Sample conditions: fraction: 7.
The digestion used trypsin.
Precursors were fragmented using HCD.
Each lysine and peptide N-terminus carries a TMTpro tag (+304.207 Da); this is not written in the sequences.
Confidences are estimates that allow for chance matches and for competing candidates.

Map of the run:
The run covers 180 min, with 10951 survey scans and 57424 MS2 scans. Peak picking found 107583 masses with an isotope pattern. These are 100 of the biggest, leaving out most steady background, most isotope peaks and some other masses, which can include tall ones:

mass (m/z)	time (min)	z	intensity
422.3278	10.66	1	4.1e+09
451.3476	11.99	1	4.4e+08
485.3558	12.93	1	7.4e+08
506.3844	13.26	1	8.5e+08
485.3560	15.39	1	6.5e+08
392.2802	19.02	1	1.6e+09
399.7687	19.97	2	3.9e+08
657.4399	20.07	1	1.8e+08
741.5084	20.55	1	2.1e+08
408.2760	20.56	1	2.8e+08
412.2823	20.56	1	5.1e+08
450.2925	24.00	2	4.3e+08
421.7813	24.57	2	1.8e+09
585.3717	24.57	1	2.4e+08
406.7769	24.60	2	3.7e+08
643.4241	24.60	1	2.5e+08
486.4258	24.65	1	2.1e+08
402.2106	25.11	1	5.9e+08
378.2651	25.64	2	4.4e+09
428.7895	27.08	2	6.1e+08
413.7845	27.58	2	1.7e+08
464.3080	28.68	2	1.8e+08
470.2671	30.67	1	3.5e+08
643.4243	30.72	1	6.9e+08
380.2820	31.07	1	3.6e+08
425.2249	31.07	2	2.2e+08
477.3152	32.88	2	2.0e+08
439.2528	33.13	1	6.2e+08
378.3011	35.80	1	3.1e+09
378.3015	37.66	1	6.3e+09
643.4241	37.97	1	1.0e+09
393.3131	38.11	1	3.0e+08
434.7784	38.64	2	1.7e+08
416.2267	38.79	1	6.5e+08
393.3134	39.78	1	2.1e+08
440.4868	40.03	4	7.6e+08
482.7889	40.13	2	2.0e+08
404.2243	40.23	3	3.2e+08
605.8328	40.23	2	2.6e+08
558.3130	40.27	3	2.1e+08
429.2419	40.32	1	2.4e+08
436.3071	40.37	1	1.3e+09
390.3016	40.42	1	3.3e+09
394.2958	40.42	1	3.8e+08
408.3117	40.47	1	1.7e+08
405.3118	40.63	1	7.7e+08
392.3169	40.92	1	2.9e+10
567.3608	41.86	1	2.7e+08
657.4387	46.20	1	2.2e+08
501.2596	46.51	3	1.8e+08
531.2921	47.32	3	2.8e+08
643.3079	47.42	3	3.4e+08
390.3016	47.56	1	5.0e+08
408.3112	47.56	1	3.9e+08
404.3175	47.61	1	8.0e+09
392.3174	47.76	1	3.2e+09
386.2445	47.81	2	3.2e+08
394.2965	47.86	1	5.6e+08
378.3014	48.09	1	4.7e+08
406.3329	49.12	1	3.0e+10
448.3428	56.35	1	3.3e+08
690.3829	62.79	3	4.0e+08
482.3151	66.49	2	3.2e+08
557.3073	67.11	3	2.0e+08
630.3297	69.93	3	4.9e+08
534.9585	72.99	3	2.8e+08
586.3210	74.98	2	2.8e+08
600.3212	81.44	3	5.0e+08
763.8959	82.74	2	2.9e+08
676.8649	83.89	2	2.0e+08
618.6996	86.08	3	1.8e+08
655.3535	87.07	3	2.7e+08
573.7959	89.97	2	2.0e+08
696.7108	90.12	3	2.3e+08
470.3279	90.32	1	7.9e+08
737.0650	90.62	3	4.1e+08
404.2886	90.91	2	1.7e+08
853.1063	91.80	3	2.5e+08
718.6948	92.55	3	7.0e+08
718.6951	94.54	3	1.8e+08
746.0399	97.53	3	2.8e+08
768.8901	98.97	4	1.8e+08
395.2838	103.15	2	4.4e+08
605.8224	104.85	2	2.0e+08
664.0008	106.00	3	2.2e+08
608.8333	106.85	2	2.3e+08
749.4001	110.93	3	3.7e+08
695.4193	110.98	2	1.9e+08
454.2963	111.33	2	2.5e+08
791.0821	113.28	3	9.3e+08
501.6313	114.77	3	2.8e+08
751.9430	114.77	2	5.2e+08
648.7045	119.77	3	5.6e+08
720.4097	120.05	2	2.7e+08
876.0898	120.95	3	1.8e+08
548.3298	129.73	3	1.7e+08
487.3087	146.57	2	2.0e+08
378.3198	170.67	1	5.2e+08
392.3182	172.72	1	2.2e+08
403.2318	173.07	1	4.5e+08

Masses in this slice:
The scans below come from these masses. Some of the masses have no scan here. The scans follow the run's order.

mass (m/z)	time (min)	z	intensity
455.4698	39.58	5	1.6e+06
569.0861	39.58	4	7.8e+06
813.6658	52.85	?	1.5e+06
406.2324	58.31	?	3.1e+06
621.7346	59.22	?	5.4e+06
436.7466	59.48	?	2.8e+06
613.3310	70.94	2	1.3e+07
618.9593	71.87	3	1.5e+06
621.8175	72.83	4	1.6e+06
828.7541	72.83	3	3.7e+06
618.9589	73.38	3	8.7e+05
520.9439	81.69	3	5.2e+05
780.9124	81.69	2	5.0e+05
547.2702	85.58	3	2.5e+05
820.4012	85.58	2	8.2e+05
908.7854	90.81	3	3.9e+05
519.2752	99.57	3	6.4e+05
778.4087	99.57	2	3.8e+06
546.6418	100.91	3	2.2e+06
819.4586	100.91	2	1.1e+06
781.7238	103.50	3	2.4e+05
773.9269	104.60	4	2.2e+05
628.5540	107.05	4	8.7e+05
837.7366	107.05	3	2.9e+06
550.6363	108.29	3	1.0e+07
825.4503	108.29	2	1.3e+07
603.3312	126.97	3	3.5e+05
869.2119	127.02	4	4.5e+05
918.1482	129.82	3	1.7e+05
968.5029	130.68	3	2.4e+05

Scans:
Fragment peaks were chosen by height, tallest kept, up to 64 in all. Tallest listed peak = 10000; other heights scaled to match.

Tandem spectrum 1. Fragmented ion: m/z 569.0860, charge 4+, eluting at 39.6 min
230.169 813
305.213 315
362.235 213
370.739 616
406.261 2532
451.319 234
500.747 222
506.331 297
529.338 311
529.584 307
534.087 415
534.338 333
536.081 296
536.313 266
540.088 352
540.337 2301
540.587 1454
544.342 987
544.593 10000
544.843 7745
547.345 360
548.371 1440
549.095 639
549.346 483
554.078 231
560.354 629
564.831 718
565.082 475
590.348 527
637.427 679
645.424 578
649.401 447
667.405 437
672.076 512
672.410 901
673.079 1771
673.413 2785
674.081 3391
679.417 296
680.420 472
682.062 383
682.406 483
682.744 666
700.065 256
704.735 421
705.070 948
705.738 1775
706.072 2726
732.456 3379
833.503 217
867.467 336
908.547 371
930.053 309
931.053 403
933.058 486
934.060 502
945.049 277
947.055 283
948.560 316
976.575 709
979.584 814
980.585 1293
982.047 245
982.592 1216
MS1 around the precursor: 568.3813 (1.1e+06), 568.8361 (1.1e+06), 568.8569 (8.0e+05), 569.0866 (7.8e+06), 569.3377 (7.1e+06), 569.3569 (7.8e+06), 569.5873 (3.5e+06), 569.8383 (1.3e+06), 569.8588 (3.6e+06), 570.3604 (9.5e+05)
Proposed sequence: RESS[Phospho]RPVKPPK 0.40 / RES[Phospho]SRPVKPPK 0.30
Peak labels, assuming the first:
230.169 813 ?
305.213 315 intact tag
362.235 213 ?
370.739 616 ?
406.261 2532 ?
451.319 234 y1+
500.747 222 b5++
506.331 297 ?
529.338 311 ?
529.584 307 ?
534.087 415 ?
534.338 333 ?
536.081 296 ?
536.313 266 ?
540.088 352 ?
540.337 2301 ?
540.587 1454 ?
544.342 987 ?
544.593 10000 prec-H3PO4++++
544.843 7745 prec-H3PO4++++ isotope
547.345 360 ?
548.371 1440 y2+
549.095 639 ?
549.346 483 ?
554.078 231 ?
560.354 629 ?
564.831 718 prec-NH3++++
565.082 475 prec-NH3++++ isotope
590.348 527 ?
637.427 679 y6++
645.424 578 y3+
649.401 447 ?
667.405 437 ?
672.076 512 ?
672.410 901 ?
673.079 1771 ?
673.413 2785 ?
674.081 3391 ?
679.417 296 ?
680.420 472 ?
682.062 383 ?
682.406 483 ?
682.744 666 ?
700.065 256 ?
704.735 421 ?
705.070 948 ?
705.738 1775 ?
706.072 2726 ?
732.456 3379 ?
833.503 217 ?
867.467 336 ?
908.547 371 ?
930.053 309 ?
931.053 403 ?
933.058 486 ?
934.060 502 ?
945.049 277 ?
947.055 283 ?
948.560 316 ?
976.575 709 ?
979.584 814 ?
980.585 1293 ?
982.047 245 ?
982.592 1216 ?

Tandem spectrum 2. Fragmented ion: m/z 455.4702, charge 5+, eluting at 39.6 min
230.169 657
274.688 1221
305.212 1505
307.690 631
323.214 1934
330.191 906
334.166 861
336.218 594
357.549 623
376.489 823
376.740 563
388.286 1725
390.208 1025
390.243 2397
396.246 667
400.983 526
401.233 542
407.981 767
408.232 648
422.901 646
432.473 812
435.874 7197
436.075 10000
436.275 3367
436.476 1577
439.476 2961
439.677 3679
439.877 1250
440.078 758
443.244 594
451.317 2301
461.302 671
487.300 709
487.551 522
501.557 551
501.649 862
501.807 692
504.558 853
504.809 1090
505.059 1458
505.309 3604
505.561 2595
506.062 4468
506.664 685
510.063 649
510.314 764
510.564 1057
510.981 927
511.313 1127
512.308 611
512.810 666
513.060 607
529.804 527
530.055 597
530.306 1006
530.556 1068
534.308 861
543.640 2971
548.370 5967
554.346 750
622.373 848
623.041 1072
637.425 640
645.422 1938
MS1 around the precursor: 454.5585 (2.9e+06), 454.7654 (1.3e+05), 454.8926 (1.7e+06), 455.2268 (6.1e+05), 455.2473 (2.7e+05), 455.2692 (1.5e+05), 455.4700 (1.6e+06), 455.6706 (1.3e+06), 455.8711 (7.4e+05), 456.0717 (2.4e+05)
Proposed sequence: RES[Phospho]SRPVKPPK 0.70 / RESS[Phospho]RPVKPPK 0.20
Peak labels, assuming the first:
230.169 657 ?
274.688 1221 y2++
305.212 1505 intact tag
307.690 631 ?
323.214 1934 y3++
330.191 906 b3-H3PO4++
334.166 861 b5+++
336.218 594 ?
357.549 623 ?
376.489 823 ?
376.740 563 ?
388.286 1725 ?
390.208 1025 ?
390.243 2397 ?
396.246 667 ?
400.983 526 ?
401.233 542 ?
407.981 767 ?
408.232 648 ?
422.901 646 ?
432.473 812 ?
435.874 7197 prec-H3PO4^5
436.075 10000 prec-H3PO4^5 isotope
436.275 3367 prec-H3PO4^5 2nd isotope
436.476 1577 prec-H3PO4^5 3rd isotope
439.476 2961 ?
439.677 3679 ?
439.877 1250 ?
440.078 758 ?
443.244 594 ?
451.317 2301 y1+
461.302 671 ?
487.300 709 ?
487.551 522 ?
501.557 551 ?
501.649 862 ?
501.807 692 ?
504.558 853 ?
504.809 1090 ?
505.059 1458 ?
505.309 3604 ?
505.561 2595 ?
506.062 4468 ?
506.664 685 ?
510.063 649 ?
510.314 764 ?
510.564 1057 ?
510.981 927 ?
511.313 1127 ?
512.308 611 ?
512.810 666 ?
513.060 607 ?
529.804 527 ?
530.055 597 ?
530.306 1006 ?
530.556 1068 ?
534.308 861 ?
543.640 2971 b8+++
548.370 5967 y2+
554.346 750 ?
622.373 848 ?
623.041 1072 ?
637.425 640 y6++
645.422 1938 y3+

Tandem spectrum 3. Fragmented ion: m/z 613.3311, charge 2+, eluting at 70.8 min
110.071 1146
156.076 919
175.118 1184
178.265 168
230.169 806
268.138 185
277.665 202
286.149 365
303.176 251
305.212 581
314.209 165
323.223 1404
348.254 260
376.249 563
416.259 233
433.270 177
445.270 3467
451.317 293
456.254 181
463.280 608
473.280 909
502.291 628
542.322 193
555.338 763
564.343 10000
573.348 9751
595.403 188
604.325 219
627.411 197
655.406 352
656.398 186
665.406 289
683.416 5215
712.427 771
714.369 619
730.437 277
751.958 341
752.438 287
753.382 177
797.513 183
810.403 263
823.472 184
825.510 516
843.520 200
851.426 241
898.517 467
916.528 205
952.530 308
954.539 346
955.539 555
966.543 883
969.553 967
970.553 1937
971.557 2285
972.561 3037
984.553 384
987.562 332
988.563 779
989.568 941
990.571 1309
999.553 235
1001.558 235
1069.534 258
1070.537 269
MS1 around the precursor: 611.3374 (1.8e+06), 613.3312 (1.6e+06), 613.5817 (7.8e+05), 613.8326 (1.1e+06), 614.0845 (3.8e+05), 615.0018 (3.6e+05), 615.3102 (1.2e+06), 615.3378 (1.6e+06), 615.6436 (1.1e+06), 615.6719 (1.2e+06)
Proposed sequence: AS[Phospho]PLGLQR 0.99
Peak labels:
110.071 1146 ?
156.076 919 ?
175.118 1184 y1+
178.265 168 ?
230.169 806 ?
268.138 185 ?
277.665 202 ?
286.149 365 y2-NH3+
303.176 251 y2+
305.212 581 intact tag
314.209 165 ?
323.223 1404 ?
348.254 260 a1+
376.249 563 b1+
416.259 233 y3+
433.270 177 ?
445.270 3467 b2-H3PO4+
451.317 293 ?
456.254 181 y4-NH3+
463.280 608 ?
473.280 909 y4+
502.291 628 ?
542.322 193 b3-H3PO4+
555.338 763 ?
564.343 10000 prec-H3PO4++
573.348 9751 ?
595.403 188 ?
604.325 219 prec-H2O++
627.411 197 ?
655.406 352 b4-H3PO4+
656.398 186 ?
665.406 289 ?
683.416 5215 y6+
712.427 771 b5-H3PO4+
714.369 619 ?
730.437 277 ?
751.958 341 ?
752.438 287 y7-H3PO4+
753.382 177 b4+
797.513 183 ?
810.403 263 b5+
823.472 184 ?
825.510 516 b6-H3PO4+
843.520 200 ?
851.426 241 ?
898.517 467 ?
916.528 205 ?
952.530 308 ?
954.539 346 ?
955.539 555 ?
966.543 883 ?
969.553 967 ?
970.553 1937 ?
971.557 2285 ?
972.561 3037 ?
984.553 384 ?
987.562 332 ?
988.563 779 ?
989.568 941 ?
990.571 1309 ?
999.553 235 ?
1001.558 235 ?
1069.534 258 ?
1070.537 269 ?

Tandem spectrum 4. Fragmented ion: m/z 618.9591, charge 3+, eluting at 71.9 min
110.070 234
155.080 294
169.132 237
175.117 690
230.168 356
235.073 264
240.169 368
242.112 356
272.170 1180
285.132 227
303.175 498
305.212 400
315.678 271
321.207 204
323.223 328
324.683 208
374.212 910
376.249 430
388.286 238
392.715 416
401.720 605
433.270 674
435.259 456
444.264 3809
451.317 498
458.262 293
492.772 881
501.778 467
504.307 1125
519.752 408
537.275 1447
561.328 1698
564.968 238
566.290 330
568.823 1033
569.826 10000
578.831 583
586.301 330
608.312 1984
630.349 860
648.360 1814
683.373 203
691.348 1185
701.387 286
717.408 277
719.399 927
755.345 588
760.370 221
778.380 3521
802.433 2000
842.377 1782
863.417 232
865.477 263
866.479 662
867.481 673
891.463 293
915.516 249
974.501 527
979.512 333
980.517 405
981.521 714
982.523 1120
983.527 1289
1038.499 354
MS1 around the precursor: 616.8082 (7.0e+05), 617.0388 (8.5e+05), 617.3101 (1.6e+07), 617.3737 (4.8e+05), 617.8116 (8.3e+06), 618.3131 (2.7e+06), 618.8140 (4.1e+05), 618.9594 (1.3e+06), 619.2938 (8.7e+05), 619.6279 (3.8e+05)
Proposed sequence: AGAGSAT[Phospho]LSM[Oxidation]AYAGAR 0.99
Peak labels:
110.070 234 ?
155.080 294 ?
169.132 237 ?
175.117 690 y1+
230.168 356 ?
235.073 264 ?
240.169 368 ?
242.112 356 ?
272.170 1180 ?
285.132 227 ?
303.175 498 y3+
305.212 400 intact tag
315.678 271 ?
321.207 204 ?
323.223 328 ?
324.683 208 ?
374.212 910 y4+
376.249 430 b1+
388.286 238 ?
392.715 416 ?
401.720 605 ?
433.270 674 b2+
435.259 456 ?
444.264 3809 ?
451.317 498 ?
458.262 293 ?
492.772 881 ?
501.778 467 ?
504.307 1125 b3+
519.752 408 y10-H3PO4++
537.275 1447 y5+
561.328 1698 b4+
564.968 238 ?
566.290 330 ?
568.823 1033 ?
569.826 10000 ?
578.831 583 ?
586.301 330 prec-H3PO4+++
608.312 1984 y6+
630.349 860 b5-H2O+
648.360 1814 b5+
683.373 203 ?
691.348 1185 y7-CH4SO+
701.387 286 b6-H2O+
717.408 277 ?
719.399 927 b6+
755.345 588 y7+
760.370 221 ?
778.380 3521 y8-CH4SO+
802.433 2000 b7-H3PO4+
842.377 1782 y8+
863.417 232 ?
865.477 263 ?
866.479 662 ?
867.481 673 ?
891.463 293 y9-CH4SO+
915.516 249 b8-H3PO4+
974.501 527 ?
979.512 333 ?
980.517 405 ?
981.521 714 ?
982.523 1120 ?
983.527 1289 ?
1038.499 354 y10-H3PO4+

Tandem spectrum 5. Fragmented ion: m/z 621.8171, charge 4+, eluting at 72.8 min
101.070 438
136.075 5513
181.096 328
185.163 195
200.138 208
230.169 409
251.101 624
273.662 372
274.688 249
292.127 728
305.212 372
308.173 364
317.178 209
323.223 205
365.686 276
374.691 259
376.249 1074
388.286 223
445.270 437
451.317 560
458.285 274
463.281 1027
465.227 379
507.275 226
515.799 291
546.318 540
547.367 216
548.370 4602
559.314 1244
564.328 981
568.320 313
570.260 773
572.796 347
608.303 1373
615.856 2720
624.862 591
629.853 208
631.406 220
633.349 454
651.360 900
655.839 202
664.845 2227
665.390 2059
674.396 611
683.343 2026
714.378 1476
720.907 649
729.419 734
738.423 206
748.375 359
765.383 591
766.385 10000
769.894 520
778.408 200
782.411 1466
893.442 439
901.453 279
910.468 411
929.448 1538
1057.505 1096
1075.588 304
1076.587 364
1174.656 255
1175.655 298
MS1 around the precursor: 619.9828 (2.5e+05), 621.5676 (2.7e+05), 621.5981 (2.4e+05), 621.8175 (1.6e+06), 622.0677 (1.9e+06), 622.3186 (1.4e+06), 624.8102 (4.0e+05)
Proposed sequence: ASTSDYQVISDRQT[Phospho]PK 0.98
Peak labels:
101.070 438 imm Q
136.075 5513 imm Y
181.096 328 ?
185.163 195 ?
200.138 208 ?
230.169 409 ?
251.101 624 ?
273.662 372 ?
274.688 249 y2++
292.127 728 internal YQ
305.212 372 intact tag
308.173 364 ?
317.178 209 ?
323.223 205 ?
365.686 276 ?
374.691 259 ?
376.249 1074 b1+
388.286 223 ?
445.270 437 b2-H2O+
451.317 560 y1+
458.285 274 y5-H3PO4++
463.281 1027 b2+
465.227 379 ?
507.275 226 y5++
515.799 291 y6-H3PO4++
546.318 540 b3-H2O+
547.367 216 ?
548.370 4602 y2+
559.314 1244 y7-H3PO4++
564.328 981 b3+
568.320 313 ?
570.260 773 ?
572.796 347 ?
608.303 1373 y7++
615.856 2720 y8-H3PO4++
624.862 591 ?
629.853 208 ?
631.406 220 y3-H3PO4+
633.349 454 b4-H2O+
651.360 900 b4+
655.839 202 y8-H2O++
664.845 2227 y8++
665.390 2059 y9-H3PO4++
674.396 611 ?
683.343 2026 ?
714.378 1476 y9++
720.907 649 ?
729.419 734 y10-H3PO4++
738.423 206 ?
748.375 359 b5-H2O+
765.383 591 ?
766.385 10000 b5+
769.894 520 y10-NH3++
778.408 200 y10++
782.411 1466 ?
893.442 439 ?
901.453 279 a6+
910.468 411 ?
929.448 1538 b6+
1057.505 1096 b7+
1075.588 304 ?
1076.587 364 ?
1174.656 255 ?
1175.655 298 ?

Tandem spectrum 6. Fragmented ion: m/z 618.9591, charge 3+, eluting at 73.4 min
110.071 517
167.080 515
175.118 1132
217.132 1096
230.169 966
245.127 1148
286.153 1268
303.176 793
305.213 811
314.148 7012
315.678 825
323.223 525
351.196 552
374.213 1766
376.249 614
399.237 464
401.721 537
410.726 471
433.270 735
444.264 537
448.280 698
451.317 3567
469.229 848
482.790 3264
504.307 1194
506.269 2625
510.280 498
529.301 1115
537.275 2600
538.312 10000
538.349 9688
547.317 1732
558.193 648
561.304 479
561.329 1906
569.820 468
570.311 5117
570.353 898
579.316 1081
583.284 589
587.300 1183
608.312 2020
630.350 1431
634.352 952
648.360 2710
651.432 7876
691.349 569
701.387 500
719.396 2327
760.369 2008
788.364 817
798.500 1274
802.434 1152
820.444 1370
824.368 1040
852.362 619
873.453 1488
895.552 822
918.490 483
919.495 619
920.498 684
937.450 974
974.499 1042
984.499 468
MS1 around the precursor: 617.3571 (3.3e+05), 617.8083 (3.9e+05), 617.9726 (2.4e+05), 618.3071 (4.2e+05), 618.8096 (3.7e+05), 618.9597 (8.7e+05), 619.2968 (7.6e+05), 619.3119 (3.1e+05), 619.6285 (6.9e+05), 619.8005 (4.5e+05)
Same precursor as scan 4, but 2 min later. A modification may sit on another residue here, which would move the fragments between the two sites. The peaks in common include scan 4's b4+, b5+, b6+, y1+, y3+, y4+, y5+ and y6+.
Proposed sequence: AGAGSATLS[Phospho]M[Oxidation]AYAGAR 0.99
Peak labels:
110.071 517 ?
167.080 515 ?
175.118 1132 y1+
217.132 1096 ?
230.169 966 ?
245.127 1148 ?
286.153 1268 y3-NH3+
303.176 793 y3+
305.213 811 intact tag
314.148 7012 ?
315.678 825 ?
323.223 525 ?
351.196 552 ?
374.213 1766 y4+
376.249 614 b1+
399.237 464 ?
401.721 537 ?
410.726 471 ?
433.270 735 b2+
444.264 537 ?
448.280 698 ?
451.317 3567 ?
469.229 848 y9-H3PO4++
482.790 3264 ?
504.307 1194 b3+
506.269 2625 ?
510.280 498 ?
529.301 1115 ?
537.275 2600 y5+
538.312 10000 ?
538.349 9688 ?
547.317 1732 ?
558.193 648 ?
561.304 479 ?
561.329 1906 b4+
569.820 468 ?
570.311 5117 ?
570.353 898 ?
579.316 1081 ?
583.284 589 ?
587.300 1183 ?
608.312 2020 y6+
630.350 1431 b5-H2O+
634.352 952 ?
648.360 2710 b5+
651.432 7876 ?
691.349 569 y7-CH4SO+
701.387 500 b6-H2O+
719.396 2327 b6+
760.369 2008 ?
788.364 817 ?
798.500 1274 ?
802.434 1152 b7-H2O+
820.444 1370 b7+
824.368 1040 y8-H3PO4+
852.362 619 ?
873.453 1488 ?
895.552 822 ?
918.490 483 ?
919.495 619 ?
920.498 684 ?
937.450 974 y9-H3PO4+
974.499 1042 ?
984.499 468 ?

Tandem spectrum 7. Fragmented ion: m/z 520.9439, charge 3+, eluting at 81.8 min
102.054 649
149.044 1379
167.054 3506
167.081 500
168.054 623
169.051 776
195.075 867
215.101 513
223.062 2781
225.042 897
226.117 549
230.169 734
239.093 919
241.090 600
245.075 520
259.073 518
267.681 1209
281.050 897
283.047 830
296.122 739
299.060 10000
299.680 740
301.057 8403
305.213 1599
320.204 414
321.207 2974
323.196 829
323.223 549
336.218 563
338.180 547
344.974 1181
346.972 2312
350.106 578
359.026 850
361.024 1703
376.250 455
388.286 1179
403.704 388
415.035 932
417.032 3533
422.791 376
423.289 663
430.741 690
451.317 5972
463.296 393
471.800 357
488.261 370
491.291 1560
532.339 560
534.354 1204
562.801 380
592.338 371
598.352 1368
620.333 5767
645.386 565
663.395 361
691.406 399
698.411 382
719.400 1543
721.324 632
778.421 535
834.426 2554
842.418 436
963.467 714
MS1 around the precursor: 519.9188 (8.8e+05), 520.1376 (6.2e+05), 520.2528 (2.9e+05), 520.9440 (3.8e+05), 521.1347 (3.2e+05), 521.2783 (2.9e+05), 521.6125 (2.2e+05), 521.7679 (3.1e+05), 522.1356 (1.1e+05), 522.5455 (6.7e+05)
Proposed sequence: WEVDEM[Oxidation]K 0.99
Peak labels:
102.054 649 imm E
149.044 1379 ?
167.054 3506 ?
167.081 500 ?
168.054 623 ?
169.051 776 ?
195.075 867 ?
215.101 513 ?
223.062 2781 ?
225.042 897 ?
226.117 549 ?
230.169 734 ?
239.093 919 ?
241.090 600 ?
245.075 520 ?
259.073 518 ?
267.681 1209 y2-CH4SO++
281.050 897 ?
283.047 830 ?
296.122 739 ?
299.060 10000 ?
299.680 740 y2++
301.057 8403 ?
305.213 1599 intact tag
320.204 414 ?
321.207 2974 ?
323.196 829 ?
323.223 549 ?
336.218 563 ?
338.180 547 ?
344.974 1181 ?
346.972 2312 ?
350.106 578 ?
359.026 850 ?
361.024 1703 ?
376.250 455 ?
388.286 1179 ?
403.704 388 ?
415.035 932 ?
417.032 3533 ?
422.791 376 ?
423.289 663 ?
430.741 690 ?
451.317 5972 y1+
463.296 393 a1+
471.800 357 ?
488.261 370 ?
491.291 1560 b1+
532.339 560 ?
534.354 1204 y2-CH4SO+
562.801 380 ?
592.338 371 a2+
598.352 1368 y2+
620.333 5767 b2+
645.386 565 ?
663.395 361 y3-CH4SO+
691.406 399 a3+
698.411 382 ?
719.400 1543 b3+
721.324 632 ?
778.421 535 y4-CH4SO+
834.426 2554 b4+
842.418 436 y4+
963.467 714 b5+

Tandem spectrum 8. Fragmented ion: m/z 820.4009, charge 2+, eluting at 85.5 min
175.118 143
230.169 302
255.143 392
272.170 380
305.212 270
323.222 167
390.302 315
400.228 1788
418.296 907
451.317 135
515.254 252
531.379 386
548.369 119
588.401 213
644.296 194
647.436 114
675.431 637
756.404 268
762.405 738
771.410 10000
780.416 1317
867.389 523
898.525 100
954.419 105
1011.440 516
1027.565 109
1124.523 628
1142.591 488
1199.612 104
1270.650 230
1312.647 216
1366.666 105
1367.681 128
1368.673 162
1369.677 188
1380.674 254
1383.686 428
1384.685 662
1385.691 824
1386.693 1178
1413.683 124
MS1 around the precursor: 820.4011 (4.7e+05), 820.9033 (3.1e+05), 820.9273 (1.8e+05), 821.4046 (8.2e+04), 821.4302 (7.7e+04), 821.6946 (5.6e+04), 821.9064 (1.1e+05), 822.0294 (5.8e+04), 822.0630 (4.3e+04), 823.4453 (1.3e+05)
Proposed sequence: LLGSPGS[Phospho]EDGAPR 0.95
Peak labels:
175.118 143 y1+
230.169 302 ?
255.143 392 y2-NH3+
272.170 380 y2+
305.212 270 intact tag
323.222 167 ?
390.302 315 a1+
400.228 1788 y4+
418.296 907 b1+
451.317 135 ?
515.254 252 y5+
531.379 386 b2+
548.369 119 ?
588.401 213 b3+
644.296 194 y6+
647.436 114 a4+
675.431 637 b4+
756.404 268 ?
762.405 738 ?
771.410 10000 prec-H3PO4++
780.416 1317 ?
867.389 523 y9-H3PO4+
898.525 100 b7-H3PO4+
954.419 105 y10-H3PO4+
1011.440 516 y11-H3PO4+
1027.565 109 b8-H3PO4+
1124.523 628 y12-H3PO4+
1142.591 488 b9-H3PO4+
1199.612 104 b10-H3PO4+
1270.650 230 b11-H3PO4+
1312.647 216 ?
1366.666 105 ?
1367.681 128 ?
1368.673 162 ?
1369.677 188 ?
1380.674 254 ?
1383.686 428 ?
1384.685 662 ?
1385.691 824 ?
1386.693 1178 ?
1413.683 124 ?

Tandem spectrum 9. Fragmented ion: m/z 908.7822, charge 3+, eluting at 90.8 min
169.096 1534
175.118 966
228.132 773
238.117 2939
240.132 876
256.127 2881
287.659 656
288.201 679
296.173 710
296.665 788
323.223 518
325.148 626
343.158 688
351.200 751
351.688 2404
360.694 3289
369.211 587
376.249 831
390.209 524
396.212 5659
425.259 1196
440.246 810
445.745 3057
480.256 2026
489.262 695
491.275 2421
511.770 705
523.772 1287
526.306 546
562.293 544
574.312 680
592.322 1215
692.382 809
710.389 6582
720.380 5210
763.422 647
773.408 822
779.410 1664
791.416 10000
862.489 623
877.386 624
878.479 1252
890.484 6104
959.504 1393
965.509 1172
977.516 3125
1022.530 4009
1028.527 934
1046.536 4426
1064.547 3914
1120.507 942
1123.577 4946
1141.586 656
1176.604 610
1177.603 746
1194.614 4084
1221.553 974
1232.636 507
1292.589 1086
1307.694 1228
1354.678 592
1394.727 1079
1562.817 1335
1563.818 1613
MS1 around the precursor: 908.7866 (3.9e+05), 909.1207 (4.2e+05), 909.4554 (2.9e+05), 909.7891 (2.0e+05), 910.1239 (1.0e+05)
Proposed sequence: ADTQAVSSPASLATGSVS[Phospho]PSTHLR 0.98
Peak labels:
169.096 1534 internal PA
175.118 966 y1+
228.132 773 ?
238.117 2939 internal SPA-H2O
240.132 876 ?
256.127 2881 internal SPA
287.659 656 ?
288.201 679 y2+
296.173 710 ?
296.665 788 ?
323.223 518 ?
325.148 626 ?
343.158 688 internal SSPA
351.200 751 ?
351.688 2404 ?
360.694 3289 ?
369.211 587 internal PASL
376.249 831 b1+
390.209 524 y7-H3PO4++
396.212 5659 ?
425.259 1196 y3+
440.246 810 internal PASLA
445.745 3057 ?
480.256 2026 ?
489.262 695 ?
491.275 2421 b2+
511.770 705 y10-H3PO4++
523.772 1287 ?
526.306 546 y4+
562.293 544 y11-H3PO4++
574.312 680 b3-H2O+
592.322 1215 b3+
692.382 809 y6-H2O+
710.389 6582 y6+
720.380 5210 b4+
763.422 647 a5+
773.408 822 b5-H2O+
779.410 1664 y7-H3PO4+
791.416 10000 b5+
862.489 623 a6+
877.386 624 y7+
878.479 1252 y8-H3PO4+
890.484 6104 b6+
959.504 1393 b7-H2O+
965.509 1172 y9-H3PO4+
977.516 3125 b7+
1022.530 4009 y10-H3PO4+
1028.527 934 ?
1046.536 4426 b8-H2O+
1064.547 3914 b8+
1120.507 942 y10+
1123.577 4946 y11-H3PO4+
1141.586 656 ?
1176.604 610 ?
1177.603 746 ?
1194.614 4084 y12-H3PO4+
1221.553 974 y11+
1232.636 507 b10+
1292.589 1086 y12+
1307.694 1228 y13-H3PO4+
1354.678 592 ?
1394.727 1079 y14-H3PO4+
1562.817 1335 y16-H3PO4+
1563.818 1613 y16-H3PO4+ isotope

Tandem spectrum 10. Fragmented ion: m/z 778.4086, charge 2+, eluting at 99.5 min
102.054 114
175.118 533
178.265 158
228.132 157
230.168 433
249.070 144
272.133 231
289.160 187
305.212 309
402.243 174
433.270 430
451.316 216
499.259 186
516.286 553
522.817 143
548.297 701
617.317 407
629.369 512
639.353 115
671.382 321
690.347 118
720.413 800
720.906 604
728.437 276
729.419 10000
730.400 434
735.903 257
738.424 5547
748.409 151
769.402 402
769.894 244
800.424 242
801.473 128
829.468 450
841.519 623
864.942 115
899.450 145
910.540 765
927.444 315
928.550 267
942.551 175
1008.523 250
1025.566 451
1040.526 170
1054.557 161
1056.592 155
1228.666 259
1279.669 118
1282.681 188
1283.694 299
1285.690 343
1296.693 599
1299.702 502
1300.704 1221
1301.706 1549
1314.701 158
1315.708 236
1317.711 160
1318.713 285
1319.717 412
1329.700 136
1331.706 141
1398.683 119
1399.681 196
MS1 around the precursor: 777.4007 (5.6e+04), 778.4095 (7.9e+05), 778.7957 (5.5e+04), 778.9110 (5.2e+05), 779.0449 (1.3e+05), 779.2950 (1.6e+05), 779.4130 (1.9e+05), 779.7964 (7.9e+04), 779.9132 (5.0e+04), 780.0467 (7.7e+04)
Proposed sequence: QDS[Phospho]LVINLNR 0.99
Peak labels:
102.054 114 ?
175.118 533 y1+
178.265 158 ?
228.132 157 internal IN
230.168 433 ?
249.070 144 ?
272.133 231 y2-NH3+
289.160 187 y2+
305.212 309 intact tag
402.243 174 y3+
433.270 430 b1+
451.316 216 ?
499.259 186 y4-NH3+
516.286 553 y4+
522.817 143 ?
548.297 701 b2+
617.317 407 b3-H3PO4+
629.369 512 y5+
639.353 115 ?
671.382 321 ?
690.347 118 ?
720.413 800 ?
720.906 604 ?
728.437 276 y6+
729.419 10000 prec-H3PO4++
730.400 434 b4-H3PO4+
735.903 257 ?
738.424 5547 ?
748.409 151 ?
769.402 402 prec-H2O++
769.894 244 prec-NH3++
800.424 242 ?
801.473 128 ?
829.468 450 b5-H3PO4+
841.519 623 y7+
864.942 115 ?
899.450 145 a5+
910.540 765 y8-H3PO4+
927.444 315 b5+
928.550 267 ?
942.551 175 b6-H3PO4+
1008.523 250 y8+
1025.566 451 y9-H3PO4+
1040.526 170 b6+
1054.557 161 ?
1056.592 155 b7-H3PO4+
1228.666 259 ?
1279.669 118 ?
1282.681 188 ?
1283.694 299 ?
1285.690 343 ?
1296.693 599 ?
1299.702 502 ?
1300.704 1221 ?
1301.706 1549 ?
1314.701 158 ?
1315.708 236 ?
1317.711 160 ?
1318.713 285 ?
1319.717 412 ?
1329.700 136 ?
1331.706 141 ?
1398.683 119 ?
1399.681 196 ?

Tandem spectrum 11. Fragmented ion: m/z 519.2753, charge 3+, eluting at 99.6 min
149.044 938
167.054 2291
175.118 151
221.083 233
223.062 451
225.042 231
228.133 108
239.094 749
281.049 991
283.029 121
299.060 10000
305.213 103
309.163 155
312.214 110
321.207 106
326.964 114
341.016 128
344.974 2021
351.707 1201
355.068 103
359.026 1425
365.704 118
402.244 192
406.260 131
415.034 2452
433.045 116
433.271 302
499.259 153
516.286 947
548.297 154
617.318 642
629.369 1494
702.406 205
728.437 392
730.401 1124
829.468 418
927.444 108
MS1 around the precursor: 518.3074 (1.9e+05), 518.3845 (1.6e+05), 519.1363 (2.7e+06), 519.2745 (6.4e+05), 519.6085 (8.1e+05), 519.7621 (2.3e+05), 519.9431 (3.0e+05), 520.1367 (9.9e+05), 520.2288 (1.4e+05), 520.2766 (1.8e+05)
Same neutral mass as scan 10, in a different charge state and at about the same time. The peaks in common include scan 10's b1+, b2+, b5+, y1+, y3+, y4+, y5+ and y6+.
Proposed sequence: QDS[Phospho]LVINLNR 0.99
Peak labels:
149.044 938 ?
167.054 2291 ?
175.118 151 y1+
221.083 233 ?
223.062 451 ?
225.042 231 ?
228.133 108 ?
239.094 749 ?
281.049 991 ?
283.029 121 ?
299.060 10000 ?
305.213 103 intact tag
309.163 155 ?
312.214 110 ?
321.207 106 ?
326.964 114 ?
341.016 128 ?
344.974 2021 ?
351.707 1201 ?
355.068 103 ?
359.026 1425 ?
365.704 118 ?
402.244 192 y3+
406.260 131 ?
415.034 2452 ?
433.045 116 ?
433.271 302 b1+
499.259 153 y4-NH3+
516.286 947 y4+
548.297 154 b2+
617.318 642 b3-H3PO4+
629.369 1494 y5+
702.406 205 ?
728.437 392 y6+
730.401 1124 b4-H3PO4+
829.468 418 b5-H3PO4+
927.444 108 b5+

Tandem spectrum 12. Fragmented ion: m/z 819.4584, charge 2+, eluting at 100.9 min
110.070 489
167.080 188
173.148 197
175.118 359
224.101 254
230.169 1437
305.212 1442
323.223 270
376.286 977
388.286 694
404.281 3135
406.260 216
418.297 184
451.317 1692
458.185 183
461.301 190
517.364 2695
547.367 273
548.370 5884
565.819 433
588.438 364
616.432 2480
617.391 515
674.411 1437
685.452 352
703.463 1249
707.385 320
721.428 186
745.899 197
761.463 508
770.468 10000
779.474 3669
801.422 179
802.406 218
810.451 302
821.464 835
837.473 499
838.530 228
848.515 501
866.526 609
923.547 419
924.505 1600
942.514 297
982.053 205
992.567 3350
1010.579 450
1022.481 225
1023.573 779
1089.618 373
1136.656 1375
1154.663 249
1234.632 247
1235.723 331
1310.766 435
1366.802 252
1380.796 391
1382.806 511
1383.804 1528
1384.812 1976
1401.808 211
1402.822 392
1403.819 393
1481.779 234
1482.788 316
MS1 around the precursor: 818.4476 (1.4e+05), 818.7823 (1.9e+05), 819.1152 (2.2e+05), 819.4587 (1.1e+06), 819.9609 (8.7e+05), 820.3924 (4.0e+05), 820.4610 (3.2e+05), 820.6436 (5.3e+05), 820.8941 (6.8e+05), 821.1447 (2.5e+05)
Proposed sequence: VLVSYGS[Phospho]PK 0.99
Peak labels:
110.070 489 ?
167.080 188 ?
173.148 197 ?
175.118 359 ?
224.101 254 ?
230.169 1437 ?
305.212 1442 intact tag
323.223 270 ?
376.286 977 a1+
388.286 694 ?
404.281 3135 b1+
406.260 216 ?
418.297 184 ?
451.317 1692 y1+
458.185 183 ?
461.301 190 ?
517.364 2695 b2+
547.367 273 ?
548.370 5884 y2+
565.819 433 ?
588.438 364 a3+
616.432 2480 b3+
617.391 515 y3-H3PO4+
674.411 1437 y4-H3PO4+
685.452 352 b4-H2O+
703.463 1249 b4+
707.385 320 ?
721.428 186 ?
745.899 197 ?
761.463 508 ?
770.468 10000 prec-H3PO4++
779.474 3669 ?
801.422 179 ?
802.406 218 ?
810.451 302 prec-H2O++
821.464 835 ?
837.473 499 y5-H3PO4+
838.530 228 a5+
848.515 501 b5-H2O+
866.526 609 b5+
923.547 419 b6+
924.505 1600 y6-H3PO4+
942.514 297 ?
982.053 205 ?
992.567 3350 b7-H3PO4+
1010.579 450 ?
1022.481 225 y6+
1023.573 779 y7-H3PO4+
1089.618 373 b8-H3PO4+
1136.656 1375 y8-H3PO4+
1154.663 249 ?
1234.632 247 y8+
1235.723 331 ?
1310.766 435 ?
1366.802 252 ?
1380.796 391 ?
1382.806 511 ?
1383.804 1528 ?
1384.812 1976 ?
1401.808 211 ?
1402.822 392 ?
1403.819 393 ?
1481.779 234 ?
1482.788 316 ?

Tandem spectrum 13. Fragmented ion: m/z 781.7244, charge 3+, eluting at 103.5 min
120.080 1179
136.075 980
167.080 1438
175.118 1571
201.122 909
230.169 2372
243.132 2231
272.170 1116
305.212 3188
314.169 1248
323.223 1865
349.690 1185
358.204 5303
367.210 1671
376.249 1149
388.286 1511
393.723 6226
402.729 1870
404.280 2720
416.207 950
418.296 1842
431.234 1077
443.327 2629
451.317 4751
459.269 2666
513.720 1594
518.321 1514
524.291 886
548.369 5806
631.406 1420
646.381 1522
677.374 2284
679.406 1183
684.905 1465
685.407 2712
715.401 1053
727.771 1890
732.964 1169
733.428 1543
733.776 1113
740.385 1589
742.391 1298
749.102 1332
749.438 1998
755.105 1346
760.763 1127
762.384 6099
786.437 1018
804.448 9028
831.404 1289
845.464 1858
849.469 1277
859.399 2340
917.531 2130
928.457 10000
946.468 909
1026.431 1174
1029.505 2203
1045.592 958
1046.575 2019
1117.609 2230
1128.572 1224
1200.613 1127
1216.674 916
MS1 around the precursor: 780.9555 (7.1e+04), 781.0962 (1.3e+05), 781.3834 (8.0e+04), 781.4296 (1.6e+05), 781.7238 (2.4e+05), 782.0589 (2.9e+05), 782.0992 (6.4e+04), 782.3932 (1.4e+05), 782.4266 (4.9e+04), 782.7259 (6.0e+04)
Proposed sequence: VNQSALEAVTPS[Phospho]PSFQQR 0.98
Peak labels:
120.080 1179 imm F
136.075 980 ?
167.080 1438 ?
175.118 1571 y1+
201.122 909 ?
230.169 2372 ?
243.132 2231 ?
272.170 1116 ?
305.212 3188 intact tag
314.169 1248 internal ALE
323.223 1865 ?
349.690 1185 ?
358.204 5303 ?
367.210 1671 ?
376.249 1149 ?
388.286 1511 ?
393.723 6226 ?
402.729 1870 ?
404.280 2720 b1+
416.207 950 y7-H3PO4++
418.296 1842 ?
431.234 1077 y3+
443.327 2629 ?
451.317 4751 ?
459.269 2666 ?
513.720 1594 y8++
518.321 1514 b2+
524.291 886 ?
548.369 5806 ?
631.406 1420 ?
646.381 1522 b3+
677.374 2284 ?
679.406 1183 ?
684.905 1465 ?
685.407 2712 ?
715.401 1053 b4-H2O+
727.771 1890 ?
732.964 1169 ?
733.428 1543 ?
733.776 1113 ?
740.385 1589 ?
742.391 1298 ?
749.102 1332 ?
749.438 1998 ?
755.105 1346 ?
760.763 1127 ?
762.384 6099 y6+
786.437 1018 b5-H2O+
804.448 9028 b5+
831.404 1289 y7-H3PO4+
845.464 1858 ?
849.469 1277 ?
859.399 2340 ?
917.531 2130 b6+
928.457 10000 y8-H3PO4+
946.468 909 ?
1026.431 1174 y8+
1029.505 2203 y9-H3PO4+
1045.592 958 ?
1046.575 2019 b7+
1117.609 2230 b8+
1128.572 1224 y10-H3PO4+
1200.613 1127 ?
1216.674 916 b9+

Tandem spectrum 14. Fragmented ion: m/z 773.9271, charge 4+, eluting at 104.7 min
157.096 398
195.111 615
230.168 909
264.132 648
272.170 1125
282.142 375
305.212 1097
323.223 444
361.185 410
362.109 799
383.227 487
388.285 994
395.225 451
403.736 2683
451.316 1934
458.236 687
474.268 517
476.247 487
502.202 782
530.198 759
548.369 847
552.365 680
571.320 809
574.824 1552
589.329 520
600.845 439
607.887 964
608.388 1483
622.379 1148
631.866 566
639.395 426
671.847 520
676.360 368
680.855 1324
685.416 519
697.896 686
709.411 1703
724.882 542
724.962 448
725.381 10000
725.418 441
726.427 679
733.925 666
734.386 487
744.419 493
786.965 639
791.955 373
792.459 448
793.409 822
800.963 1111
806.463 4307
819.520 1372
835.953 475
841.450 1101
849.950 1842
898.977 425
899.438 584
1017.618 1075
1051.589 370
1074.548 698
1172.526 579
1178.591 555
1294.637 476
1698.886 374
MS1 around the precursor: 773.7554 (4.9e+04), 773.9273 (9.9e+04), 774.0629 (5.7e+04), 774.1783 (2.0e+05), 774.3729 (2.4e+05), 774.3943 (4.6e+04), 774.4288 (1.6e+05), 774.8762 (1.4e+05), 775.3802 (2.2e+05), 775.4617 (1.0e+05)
Proposed sequence: SS[Phospho]QGPSKPQLPPPPSIPSGNK 0.45 / SSQGPS[Phospho]KPQLPPPPSIPSGNK 0.25 / S[Phospho]SQGPSKPQLPPPPSIPSGNK 0.20
Peak labels, assuming the first:
157.096 398 ?
195.111 615 ?
230.168 909 ?
264.132 648 internal PPS-H2O
272.170 1125 ?
282.142 375 internal PPS
305.212 1097 intact tag
323.223 444 ?
361.185 410 ?
362.109 799 ?
383.227 487 ?
388.285 994 ?
395.225 451 y5-NH3++
403.736 2683 y5++
451.316 1934 y1+
458.236 687 ?
474.268 517 ?
476.247 487 internal PPPPS
502.202 782 ?
530.198 759 ?
548.369 847 ?
552.365 680 ?
571.320 809 ?
574.824 1552 ?
589.329 520 internal PPPPSI
600.845 439 y9++
607.887 964 ?
608.388 1483 ?
622.379 1148 y3+
631.866 566 b7-H3PO4++
639.395 426 ?
671.847 520 b7-H2O++
676.360 368 ?
680.855 1324 b7++
685.416 519 ?
697.896 686 y11++
709.411 1703 y4+
724.882 542 ?
724.962 448 ?
725.381 10000 ?
725.418 441 ?
726.427 679 ?
733.925 666 ?
734.386 487 ?
744.419 493 b9-H3PO4++
786.965 639 ?
791.955 373 ?
792.459 448 ?
793.409 822 b9++
800.963 1111 b10-H3PO4++
806.463 4307 y5+
819.520 1372 ?
835.953 475 ?
841.450 1101 ?
849.950 1842 b10++
898.977 425 ?
899.438 584 ?
1017.618 1075 ?
1051.589 370 ?
1074.548 698 ?
1172.526 579 ?
1178.591 555 ?
1294.637 476 ?
1698.886 374 b10+

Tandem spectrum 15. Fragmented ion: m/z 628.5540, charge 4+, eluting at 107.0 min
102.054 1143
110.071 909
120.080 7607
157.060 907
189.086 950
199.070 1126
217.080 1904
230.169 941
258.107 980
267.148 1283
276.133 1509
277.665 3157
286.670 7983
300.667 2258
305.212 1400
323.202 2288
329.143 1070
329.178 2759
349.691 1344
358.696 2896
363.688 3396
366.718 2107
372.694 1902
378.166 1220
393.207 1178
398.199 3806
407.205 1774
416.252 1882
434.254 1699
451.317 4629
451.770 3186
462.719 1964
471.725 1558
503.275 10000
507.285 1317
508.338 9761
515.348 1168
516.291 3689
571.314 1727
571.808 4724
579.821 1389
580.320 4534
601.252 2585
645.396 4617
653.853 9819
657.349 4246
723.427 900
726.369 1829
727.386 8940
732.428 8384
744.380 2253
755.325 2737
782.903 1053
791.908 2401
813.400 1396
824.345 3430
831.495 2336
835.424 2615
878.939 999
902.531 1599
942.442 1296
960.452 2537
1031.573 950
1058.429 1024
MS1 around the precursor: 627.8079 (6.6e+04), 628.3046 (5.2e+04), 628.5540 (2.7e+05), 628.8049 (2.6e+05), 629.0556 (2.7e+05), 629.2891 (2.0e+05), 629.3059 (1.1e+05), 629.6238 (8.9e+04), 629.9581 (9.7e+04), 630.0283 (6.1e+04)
Proposed sequence: ES[Phospho]PGSSEFFQEAVSHGK 0.99
Peak labels:
102.054 1143 imm E
110.071 909 imm H
120.080 7607 imm F
157.060 907 ?
189.086 950 internal SE-CO
199.070 1126 internal SE-H2O
217.080 1904 internal SE
230.169 941 ?
258.107 980 internal QE
267.148 1283 ?
276.133 1509 internal FQ
277.665 3157 ?
286.670 7983 ?
300.667 2258 ?
305.212 1400 intact tag
323.202 2288 y3++
329.143 1070 internal QEA
329.178 2759 ?
349.691 1344 ?
358.696 2896 ?
363.688 3396 ?
366.718 2107 y4++
372.694 1902 ?
378.166 1220 ?
393.207 1178 ?
398.199 3806 ?
407.205 1774 ?
416.252 1882 y5++
434.254 1699 b1+
451.317 4629 y1+
451.770 3186 y6++
462.719 1964 ?
471.725 1558 ?
503.275 10000 b2-H3PO4+
507.285 1317 y7-H2O++
508.338 9761 y2+
515.348 1168 ?
516.291 3689 y7++
571.314 1727 y8-H2O++
571.808 4724 y8-NH3++
579.821 1389 ?
580.320 4534 y8++
601.252 2585 b2+
645.396 4617 y3+
653.853 9819 y9++
657.349 4246 b4-H3PO4+
723.427 900 ?
726.369 1829 ?
727.386 8940 y10++
732.428 8384 y4+
744.380 2253 b5-H3PO4+
755.325 2737 b4+
782.903 1053 y11-H2O++
791.908 2401 y11++
813.400 1396 ?
824.345 3430 b5-H2O+
831.495 2336 y5+
835.424 2615 y12++
878.939 999 y13++
902.531 1599 y6+
942.442 1296 ?
960.452 2537 b7-H3PO4+
1031.573 950 y7+
1058.429 1024 b7+

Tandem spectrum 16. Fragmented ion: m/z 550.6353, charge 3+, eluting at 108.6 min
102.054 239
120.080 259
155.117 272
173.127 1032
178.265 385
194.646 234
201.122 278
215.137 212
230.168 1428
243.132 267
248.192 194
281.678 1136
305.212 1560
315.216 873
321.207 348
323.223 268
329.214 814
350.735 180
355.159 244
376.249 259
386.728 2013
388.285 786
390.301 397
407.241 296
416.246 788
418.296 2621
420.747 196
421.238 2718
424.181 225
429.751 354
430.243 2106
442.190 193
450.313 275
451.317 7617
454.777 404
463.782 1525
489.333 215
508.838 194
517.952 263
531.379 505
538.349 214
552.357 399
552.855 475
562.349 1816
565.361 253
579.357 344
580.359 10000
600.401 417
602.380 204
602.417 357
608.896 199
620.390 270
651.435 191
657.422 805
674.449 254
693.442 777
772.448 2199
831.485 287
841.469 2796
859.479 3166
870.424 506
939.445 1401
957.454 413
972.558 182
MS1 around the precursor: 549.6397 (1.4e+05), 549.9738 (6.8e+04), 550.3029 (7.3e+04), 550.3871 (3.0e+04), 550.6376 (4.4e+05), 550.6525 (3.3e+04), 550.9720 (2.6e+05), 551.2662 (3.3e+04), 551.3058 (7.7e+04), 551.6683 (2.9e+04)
Proposed sequence: LLS[Phospho]GDSIEK 0.99
Peak labels:
102.054 239 imm E
120.080 259 ?
155.117 272 ?
173.127 1032 internal SI-CO
178.265 385 ?
194.646 234 ?
201.122 278 internal SI
215.137 212 internal IE-CO
230.168 1428 ?
243.132 267 internal IE
248.192 194 ?
281.678 1136 y2-H2O++
305.212 1560 intact tag
315.216 873 ?
321.207 348 ?
323.223 268 ?
329.214 814 ?
350.735 180 ?
355.159 244 ?
376.249 259 ?
386.728 2013 ?
388.285 786 ?
390.301 397 a1+
407.241 296 ?
416.246 788 ?
418.296 2621 b1+
420.747 196 ?
421.238 2718 ?
424.181 225 ?
429.751 354 ?
430.243 2106 ?
442.190 193 ?
450.313 275 ?
451.317 7617 y1+
454.777 404 ?
463.782 1525 ?
489.333 215 ?
508.838 194 ?
517.952 263 ?
531.379 505 b2+
538.349 214 ?
552.357 399 ?
552.855 475 ?
562.349 1816 y2-H2O+
565.361 253 ?
579.357 344 ?
580.359 10000 y2+
600.401 417 b3-H3PO4+
602.380 204 ?
602.417 357 ?
608.896 199 ?
620.390 270 ?
651.435 191 ?
657.422 805 b4-H3PO4+
674.449 254 ?
693.442 777 y3+
772.448 2199 b5-H3PO4+
831.485 287 ?
841.469 2796 ?
859.479 3166 b6-H3PO4+
870.424 506 b5+
939.445 1401 b6-H2O+
957.454 413 b6+
972.558 182 b7-H3PO4+

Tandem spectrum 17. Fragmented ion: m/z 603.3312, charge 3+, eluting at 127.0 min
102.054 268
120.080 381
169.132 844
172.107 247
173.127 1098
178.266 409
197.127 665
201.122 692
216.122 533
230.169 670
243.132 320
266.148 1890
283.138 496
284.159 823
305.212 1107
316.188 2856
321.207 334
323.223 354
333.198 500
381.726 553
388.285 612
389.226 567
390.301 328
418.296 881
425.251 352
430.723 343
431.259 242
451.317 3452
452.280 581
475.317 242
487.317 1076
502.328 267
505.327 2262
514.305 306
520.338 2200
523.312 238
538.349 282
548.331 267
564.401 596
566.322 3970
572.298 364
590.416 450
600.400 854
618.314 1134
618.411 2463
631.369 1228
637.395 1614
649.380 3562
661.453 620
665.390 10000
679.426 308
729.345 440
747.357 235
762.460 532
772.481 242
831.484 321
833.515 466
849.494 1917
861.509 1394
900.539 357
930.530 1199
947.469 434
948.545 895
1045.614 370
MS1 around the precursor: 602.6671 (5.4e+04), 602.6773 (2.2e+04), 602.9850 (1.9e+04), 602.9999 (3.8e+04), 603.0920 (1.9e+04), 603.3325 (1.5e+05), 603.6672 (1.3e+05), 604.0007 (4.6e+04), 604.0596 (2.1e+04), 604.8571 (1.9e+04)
Proposed sequence: FNVPVSLES[Phospho]K 0.99
Peak labels:
102.054 268 imm E
120.080 381 imm F
169.132 844 internal VP-CO
172.107 247 ?
173.127 1098 internal SL-CO
178.266 409 ?
197.127 665 internal VP
201.122 692 internal SL
216.122 533 ?
230.169 670 ?
243.132 320 internal LE
266.148 1890 internal PVS-H2O
283.138 496 ?
284.159 823 internal PVS
305.212 1107 intact tag
316.188 2856 ?
321.207 334 ?
323.223 354 ?
333.198 500 ?
381.726 553 ?
388.285 612 ?
389.226 567 ?
390.301 328 ?
418.296 881 ?
425.251 352 y5-H3PO4++
430.723 343 y4++
431.259 242 ?
451.317 3452 y1+
452.280 581 b1+
475.317 242 ?
487.317 1076 ?
502.328 267 ?
505.327 2262 ?
514.305 306 ?
520.338 2200 y2-H3PO4+
523.312 238 y7-H3PO4++
538.349 282 ?
548.331 267 ?
564.401 596 ?
566.322 3970 b2+
572.298 364 y7++
590.416 450 ?
600.400 854 ?
618.314 1134 y2+
618.411 2463 ?
631.369 1228 ?
637.395 1614 a3+
649.380 3562 y3-H3PO4+
661.453 620 ?
665.390 10000 b3+
679.426 308 ?
729.345 440 y3-H2O+
747.357 235 y3+
762.460 532 y4-H3PO4+
772.481 242 ?
831.484 321 ?
833.515 466 a5+
849.494 1917 y5-H3PO4+
861.509 1394 b5+
900.539 357 ?
930.530 1199 b6-H2O+
947.469 434 y5+
948.545 895 b6+
1045.614 370 y7-H3PO4+

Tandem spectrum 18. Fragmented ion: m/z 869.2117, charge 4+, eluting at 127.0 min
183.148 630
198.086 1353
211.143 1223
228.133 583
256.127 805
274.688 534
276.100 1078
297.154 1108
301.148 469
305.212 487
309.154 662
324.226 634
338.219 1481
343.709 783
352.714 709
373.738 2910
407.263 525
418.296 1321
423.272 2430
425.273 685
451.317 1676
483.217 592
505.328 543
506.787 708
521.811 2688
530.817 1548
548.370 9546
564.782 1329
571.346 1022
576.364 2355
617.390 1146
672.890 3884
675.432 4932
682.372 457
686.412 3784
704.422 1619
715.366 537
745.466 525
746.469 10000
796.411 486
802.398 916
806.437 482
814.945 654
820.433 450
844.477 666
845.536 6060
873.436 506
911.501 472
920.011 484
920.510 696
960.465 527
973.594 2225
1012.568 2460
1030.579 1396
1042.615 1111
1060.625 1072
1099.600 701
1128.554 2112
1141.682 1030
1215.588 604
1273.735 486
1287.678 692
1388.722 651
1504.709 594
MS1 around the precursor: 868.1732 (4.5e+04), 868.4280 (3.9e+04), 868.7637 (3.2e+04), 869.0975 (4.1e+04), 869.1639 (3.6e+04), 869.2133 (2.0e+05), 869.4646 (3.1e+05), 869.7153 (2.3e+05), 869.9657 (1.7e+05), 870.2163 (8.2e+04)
Proposed sequence: ISAVAVQSVNAGTGSPLITSTSPASASS[Phospho]PK 0.99
Peak labels:
183.148 630 internal PL-CO
198.086 1353 ?
211.143 1223 internal PL
228.133 583 internal VQ
256.127 805 internal SPA
274.688 534 y2++
276.100 1078 ?
297.154 1108 ?
301.148 469 internal SVN
305.212 487 intact tag
309.154 662 ?
324.226 634 internal PLI
338.219 1481 ?
343.709 783 ?
352.714 709 y4-H3PO4++
373.738 2910 ?
407.263 525 ?
418.296 1321 b1+
423.272 2430 ?
425.273 685 internal PLIT
451.317 1676 y1+
483.217 592 ?
505.328 543 b2+
506.787 708 ?
521.811 2688 ?
530.817 1548 ?
548.370 9546 y2+
564.782 1329 y8++
571.346 1022 ?
576.364 2355 b3+
617.390 1146 y3-H3PO4+
672.890 3884 ?
675.432 4932 b4+
682.372 457 ?
686.412 3784 ?
704.422 1619 y4-H3PO4+
715.366 537 y3+
745.466 525 ?
746.469 10000 b5+
796.411 486 ?
802.398 916 y4+
806.437 482 ?
814.945 654 ?
820.433 450 ?
844.477 666 ?
845.536 6060 b6+
873.436 506 y5+
911.501 472 ?
920.011 484 ?
920.510 696 ?
960.465 527 y6+
973.594 2225 b7+
1012.568 2460 ?
1030.579 1396 y8-H3PO4+
1042.615 1111 b8-H2O+
1060.625 1072 b8+
1099.600 701 ?
1128.554 2112 y8+
1141.682 1030 b9-H2O+
1215.588 604 y9+
1273.735 486 b10+
1287.678 692 ?
1388.722 651 ?
1504.709 594 y12+

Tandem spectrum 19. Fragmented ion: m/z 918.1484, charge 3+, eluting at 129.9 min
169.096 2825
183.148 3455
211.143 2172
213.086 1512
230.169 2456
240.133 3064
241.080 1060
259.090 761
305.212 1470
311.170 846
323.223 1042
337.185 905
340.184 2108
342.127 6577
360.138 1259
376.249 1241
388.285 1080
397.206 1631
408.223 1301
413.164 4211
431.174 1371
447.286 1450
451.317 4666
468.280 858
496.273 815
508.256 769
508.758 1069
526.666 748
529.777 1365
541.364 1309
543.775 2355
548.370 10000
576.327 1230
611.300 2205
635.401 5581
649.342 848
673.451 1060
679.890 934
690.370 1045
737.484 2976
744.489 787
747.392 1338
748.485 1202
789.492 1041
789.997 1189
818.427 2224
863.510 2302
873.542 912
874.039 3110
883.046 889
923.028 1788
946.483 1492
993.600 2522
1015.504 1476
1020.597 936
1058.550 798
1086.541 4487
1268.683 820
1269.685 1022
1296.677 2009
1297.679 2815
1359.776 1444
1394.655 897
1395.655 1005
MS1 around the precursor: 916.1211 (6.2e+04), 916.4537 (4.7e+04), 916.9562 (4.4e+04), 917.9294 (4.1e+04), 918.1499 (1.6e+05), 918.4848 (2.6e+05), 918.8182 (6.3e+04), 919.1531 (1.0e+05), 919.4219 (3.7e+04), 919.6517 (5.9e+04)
Proposed sequence: AAENGAQS[Phospho]APLPLEGVDISPK 0.99
Peak labels:
169.096 2825 ?
183.148 3455 ?
211.143 2172 ?
213.086 1512 ?
230.169 2456 ?
240.133 3064 ?
241.080 1060 ?
259.090 761 ?
305.212 1470 intact tag
311.170 846 ?
323.223 1042 ?
337.185 905 ?
340.184 2108 internal PLE
342.127 6577 ?
360.138 1259 ?
376.249 1241 b1+
388.285 1080 ?
397.206 1631 internal PLEG
408.223 1301 ?
413.164 4211 ?
431.174 1371 ?
447.286 1450 b2+
451.317 4666 y1+
468.280 858 ?
496.273 815 internal PLEGV
508.256 769 ?
508.758 1069 ?
526.666 748 ?
529.777 1365 ?
541.364 1309 ?
543.775 2355 ?
548.370 10000 y2+
576.327 1230 b3+
611.300 2205 internal PLEGVD
635.401 5581 y3+
649.342 848 ?
673.451 1060 ?
679.890 934 y10++
690.370 1045 b4+
737.484 2976 ?
744.489 787 ?
747.392 1338 b5+
748.485 1202 y4+
789.492 1041 ?
789.997 1189 ?
818.427 2224 b6+
863.510 2302 y5+
873.542 912 ?
874.039 3110 ?
883.046 889 ?
923.028 1788 ?
946.483 1492 b7+
993.600 2522 ?
1015.504 1476 b8-H3PO4+
1020.597 936 ?
1058.550 798 ?
1086.541 4487 b9-H3PO4+
1268.683 820 ?
1269.685 1022 ?
1296.677 2009 b11-H3PO4+
1297.679 2815 b11-H3PO4+ isotope
1359.776 1444 ?
1394.655 897 b11+
1395.655 1005 b11+ isotope

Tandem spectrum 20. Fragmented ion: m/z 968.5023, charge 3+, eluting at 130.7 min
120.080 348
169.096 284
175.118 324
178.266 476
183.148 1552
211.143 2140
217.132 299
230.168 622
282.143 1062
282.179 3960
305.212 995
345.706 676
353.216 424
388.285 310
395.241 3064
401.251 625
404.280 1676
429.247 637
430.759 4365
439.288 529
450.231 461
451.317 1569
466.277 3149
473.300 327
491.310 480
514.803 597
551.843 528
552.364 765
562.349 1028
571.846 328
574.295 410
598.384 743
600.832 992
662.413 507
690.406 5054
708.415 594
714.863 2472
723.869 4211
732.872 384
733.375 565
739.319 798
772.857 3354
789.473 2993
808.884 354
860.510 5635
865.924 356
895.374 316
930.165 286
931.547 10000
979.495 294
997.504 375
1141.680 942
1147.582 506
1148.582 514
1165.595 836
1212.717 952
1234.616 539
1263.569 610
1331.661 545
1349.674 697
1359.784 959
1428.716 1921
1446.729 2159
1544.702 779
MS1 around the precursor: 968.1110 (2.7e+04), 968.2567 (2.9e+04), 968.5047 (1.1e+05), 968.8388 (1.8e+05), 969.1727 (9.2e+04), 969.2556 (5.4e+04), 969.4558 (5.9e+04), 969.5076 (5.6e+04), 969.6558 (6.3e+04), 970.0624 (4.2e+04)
Proposed sequence: VSAQVAAPLAFPPSPASSDS[Phospho]STK 0.45 / VSAQVAAPLAFPPSPASSDSS[Phospho]TK 0.35 / VSAQVAAPLAFPPSPAS[Phospho]SDSSTK 0.10 / VSAQVAAPLAFPPSPASS[Phospho]DSSTK 0.05
Peak labels, assuming the first:
120.080 348 imm F
169.096 284 internal AP
175.118 324 ?
178.266 476 ?
183.148 1552 internal PL-CO
211.143 2140 internal PL
217.132 299 ?
230.168 622 ?
282.143 1062 internal PPS
282.179 3960 internal APL
305.212 995 intact tag
345.706 676 ?
353.216 424 internal AAPL
388.285 310 ?
395.241 3064 ?
401.251 625 ?
404.280 1676 b1+
429.247 637 internal PLAF
430.759 4365 ?
439.288 529 ?
450.231 461 internal PPSPA
451.317 1569 y1+
466.277 3149 ?
473.300 327 b2-H2O+
491.310 480 b2+
514.803 597 ?
551.843 528 ?
552.364 765 y2+
562.349 1028 b3+
571.846 328 ?
574.295 410 ?
598.384 743 ?
600.832 992 ?
662.413 507 a4+
690.406 5054 b4+
708.415 594 y4-H3PO4+
714.863 2472 ?
723.869 4211 y12-H3PO4++
732.872 384 ?
733.375 565 ?
739.319 798 ?
772.857 3354 y12++
789.473 2993 b5+
808.884 354 ?
860.510 5635 b6+
865.924 356 ?
895.374 316 ?
930.165 286 ?
931.547 10000 b7+
979.495 294 ?
997.504 375 y7-H3PO4+
1141.680 942 b9+
1147.582 506 ?
1148.582 514 ?
1165.595 836 y9-H3PO4+
1212.717 952 b10+
1234.616 539 ?
1263.569 610 y9+
1331.661 545 ?
1349.674 697 y11-H3PO4+
1359.784 959 b11+
1428.716 1921 ?
1446.729 2159 y12-H3PO4+
1544.702 779 y12+

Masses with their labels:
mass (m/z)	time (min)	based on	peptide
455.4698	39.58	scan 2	RES[Phospho]SRPVKPPK (site uncertain)
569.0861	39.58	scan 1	RESS[Phospho]RPVKPPK (only a guess)
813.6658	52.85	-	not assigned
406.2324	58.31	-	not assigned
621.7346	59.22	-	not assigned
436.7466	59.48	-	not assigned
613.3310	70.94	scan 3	AS[Phospho]PLGLQR
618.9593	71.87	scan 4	AGAGSAT[Phospho]LSM[Oxidation]AYAGAR
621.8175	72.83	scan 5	ASTSDYQVISDRQT[Phospho]PK
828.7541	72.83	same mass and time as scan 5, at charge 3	ASTSDYQVISDRQT[Phospho]PK
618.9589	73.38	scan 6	AGAGSATLS[Phospho]M[Oxidation]AYAGAR
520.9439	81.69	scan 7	WEVDEM[Oxidation]K
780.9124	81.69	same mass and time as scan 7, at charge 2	WEVDEM[Oxidation]K
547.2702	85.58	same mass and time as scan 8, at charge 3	LLGSPGS[Phospho]EDGAPR
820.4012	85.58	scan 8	LLGSPGS[Phospho]EDGAPR
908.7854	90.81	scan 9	ADTQAVSSPASLATGSVS[Phospho]PSTHLR
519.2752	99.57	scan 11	QDS[Phospho]LVINLNR
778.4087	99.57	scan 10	QDS[Phospho]LVINLNR
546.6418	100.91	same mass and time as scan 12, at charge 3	VLVSYGS[Phospho]PK
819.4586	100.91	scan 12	VLVSYGS[Phospho]PK
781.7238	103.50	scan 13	VNQSALEAVTPS[Phospho]PSFQQR
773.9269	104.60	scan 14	SS[Phospho]QGPSKPQLPPPPSIPSGNK (site uncertain)
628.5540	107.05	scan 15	ES[Phospho]PGSSEFFQEAVSHGK
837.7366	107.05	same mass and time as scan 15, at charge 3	ES[Phospho]PGSSEFFQEAVSHGK
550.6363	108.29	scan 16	LLS[Phospho]GDSIEK
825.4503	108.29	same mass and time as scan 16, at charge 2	LLS[Phospho]GDSIEK
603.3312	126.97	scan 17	FNVPVSLES[Phospho]K
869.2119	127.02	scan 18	ISAVAVQSVNAGTGSPLITSTSPASASS[Phospho]PK
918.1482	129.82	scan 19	AAENGAQS[Phospho]APLPLEGVDISPK
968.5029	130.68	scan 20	VSAQVAAPLAFPPSPASSDS[Phospho]STK (site uncertain)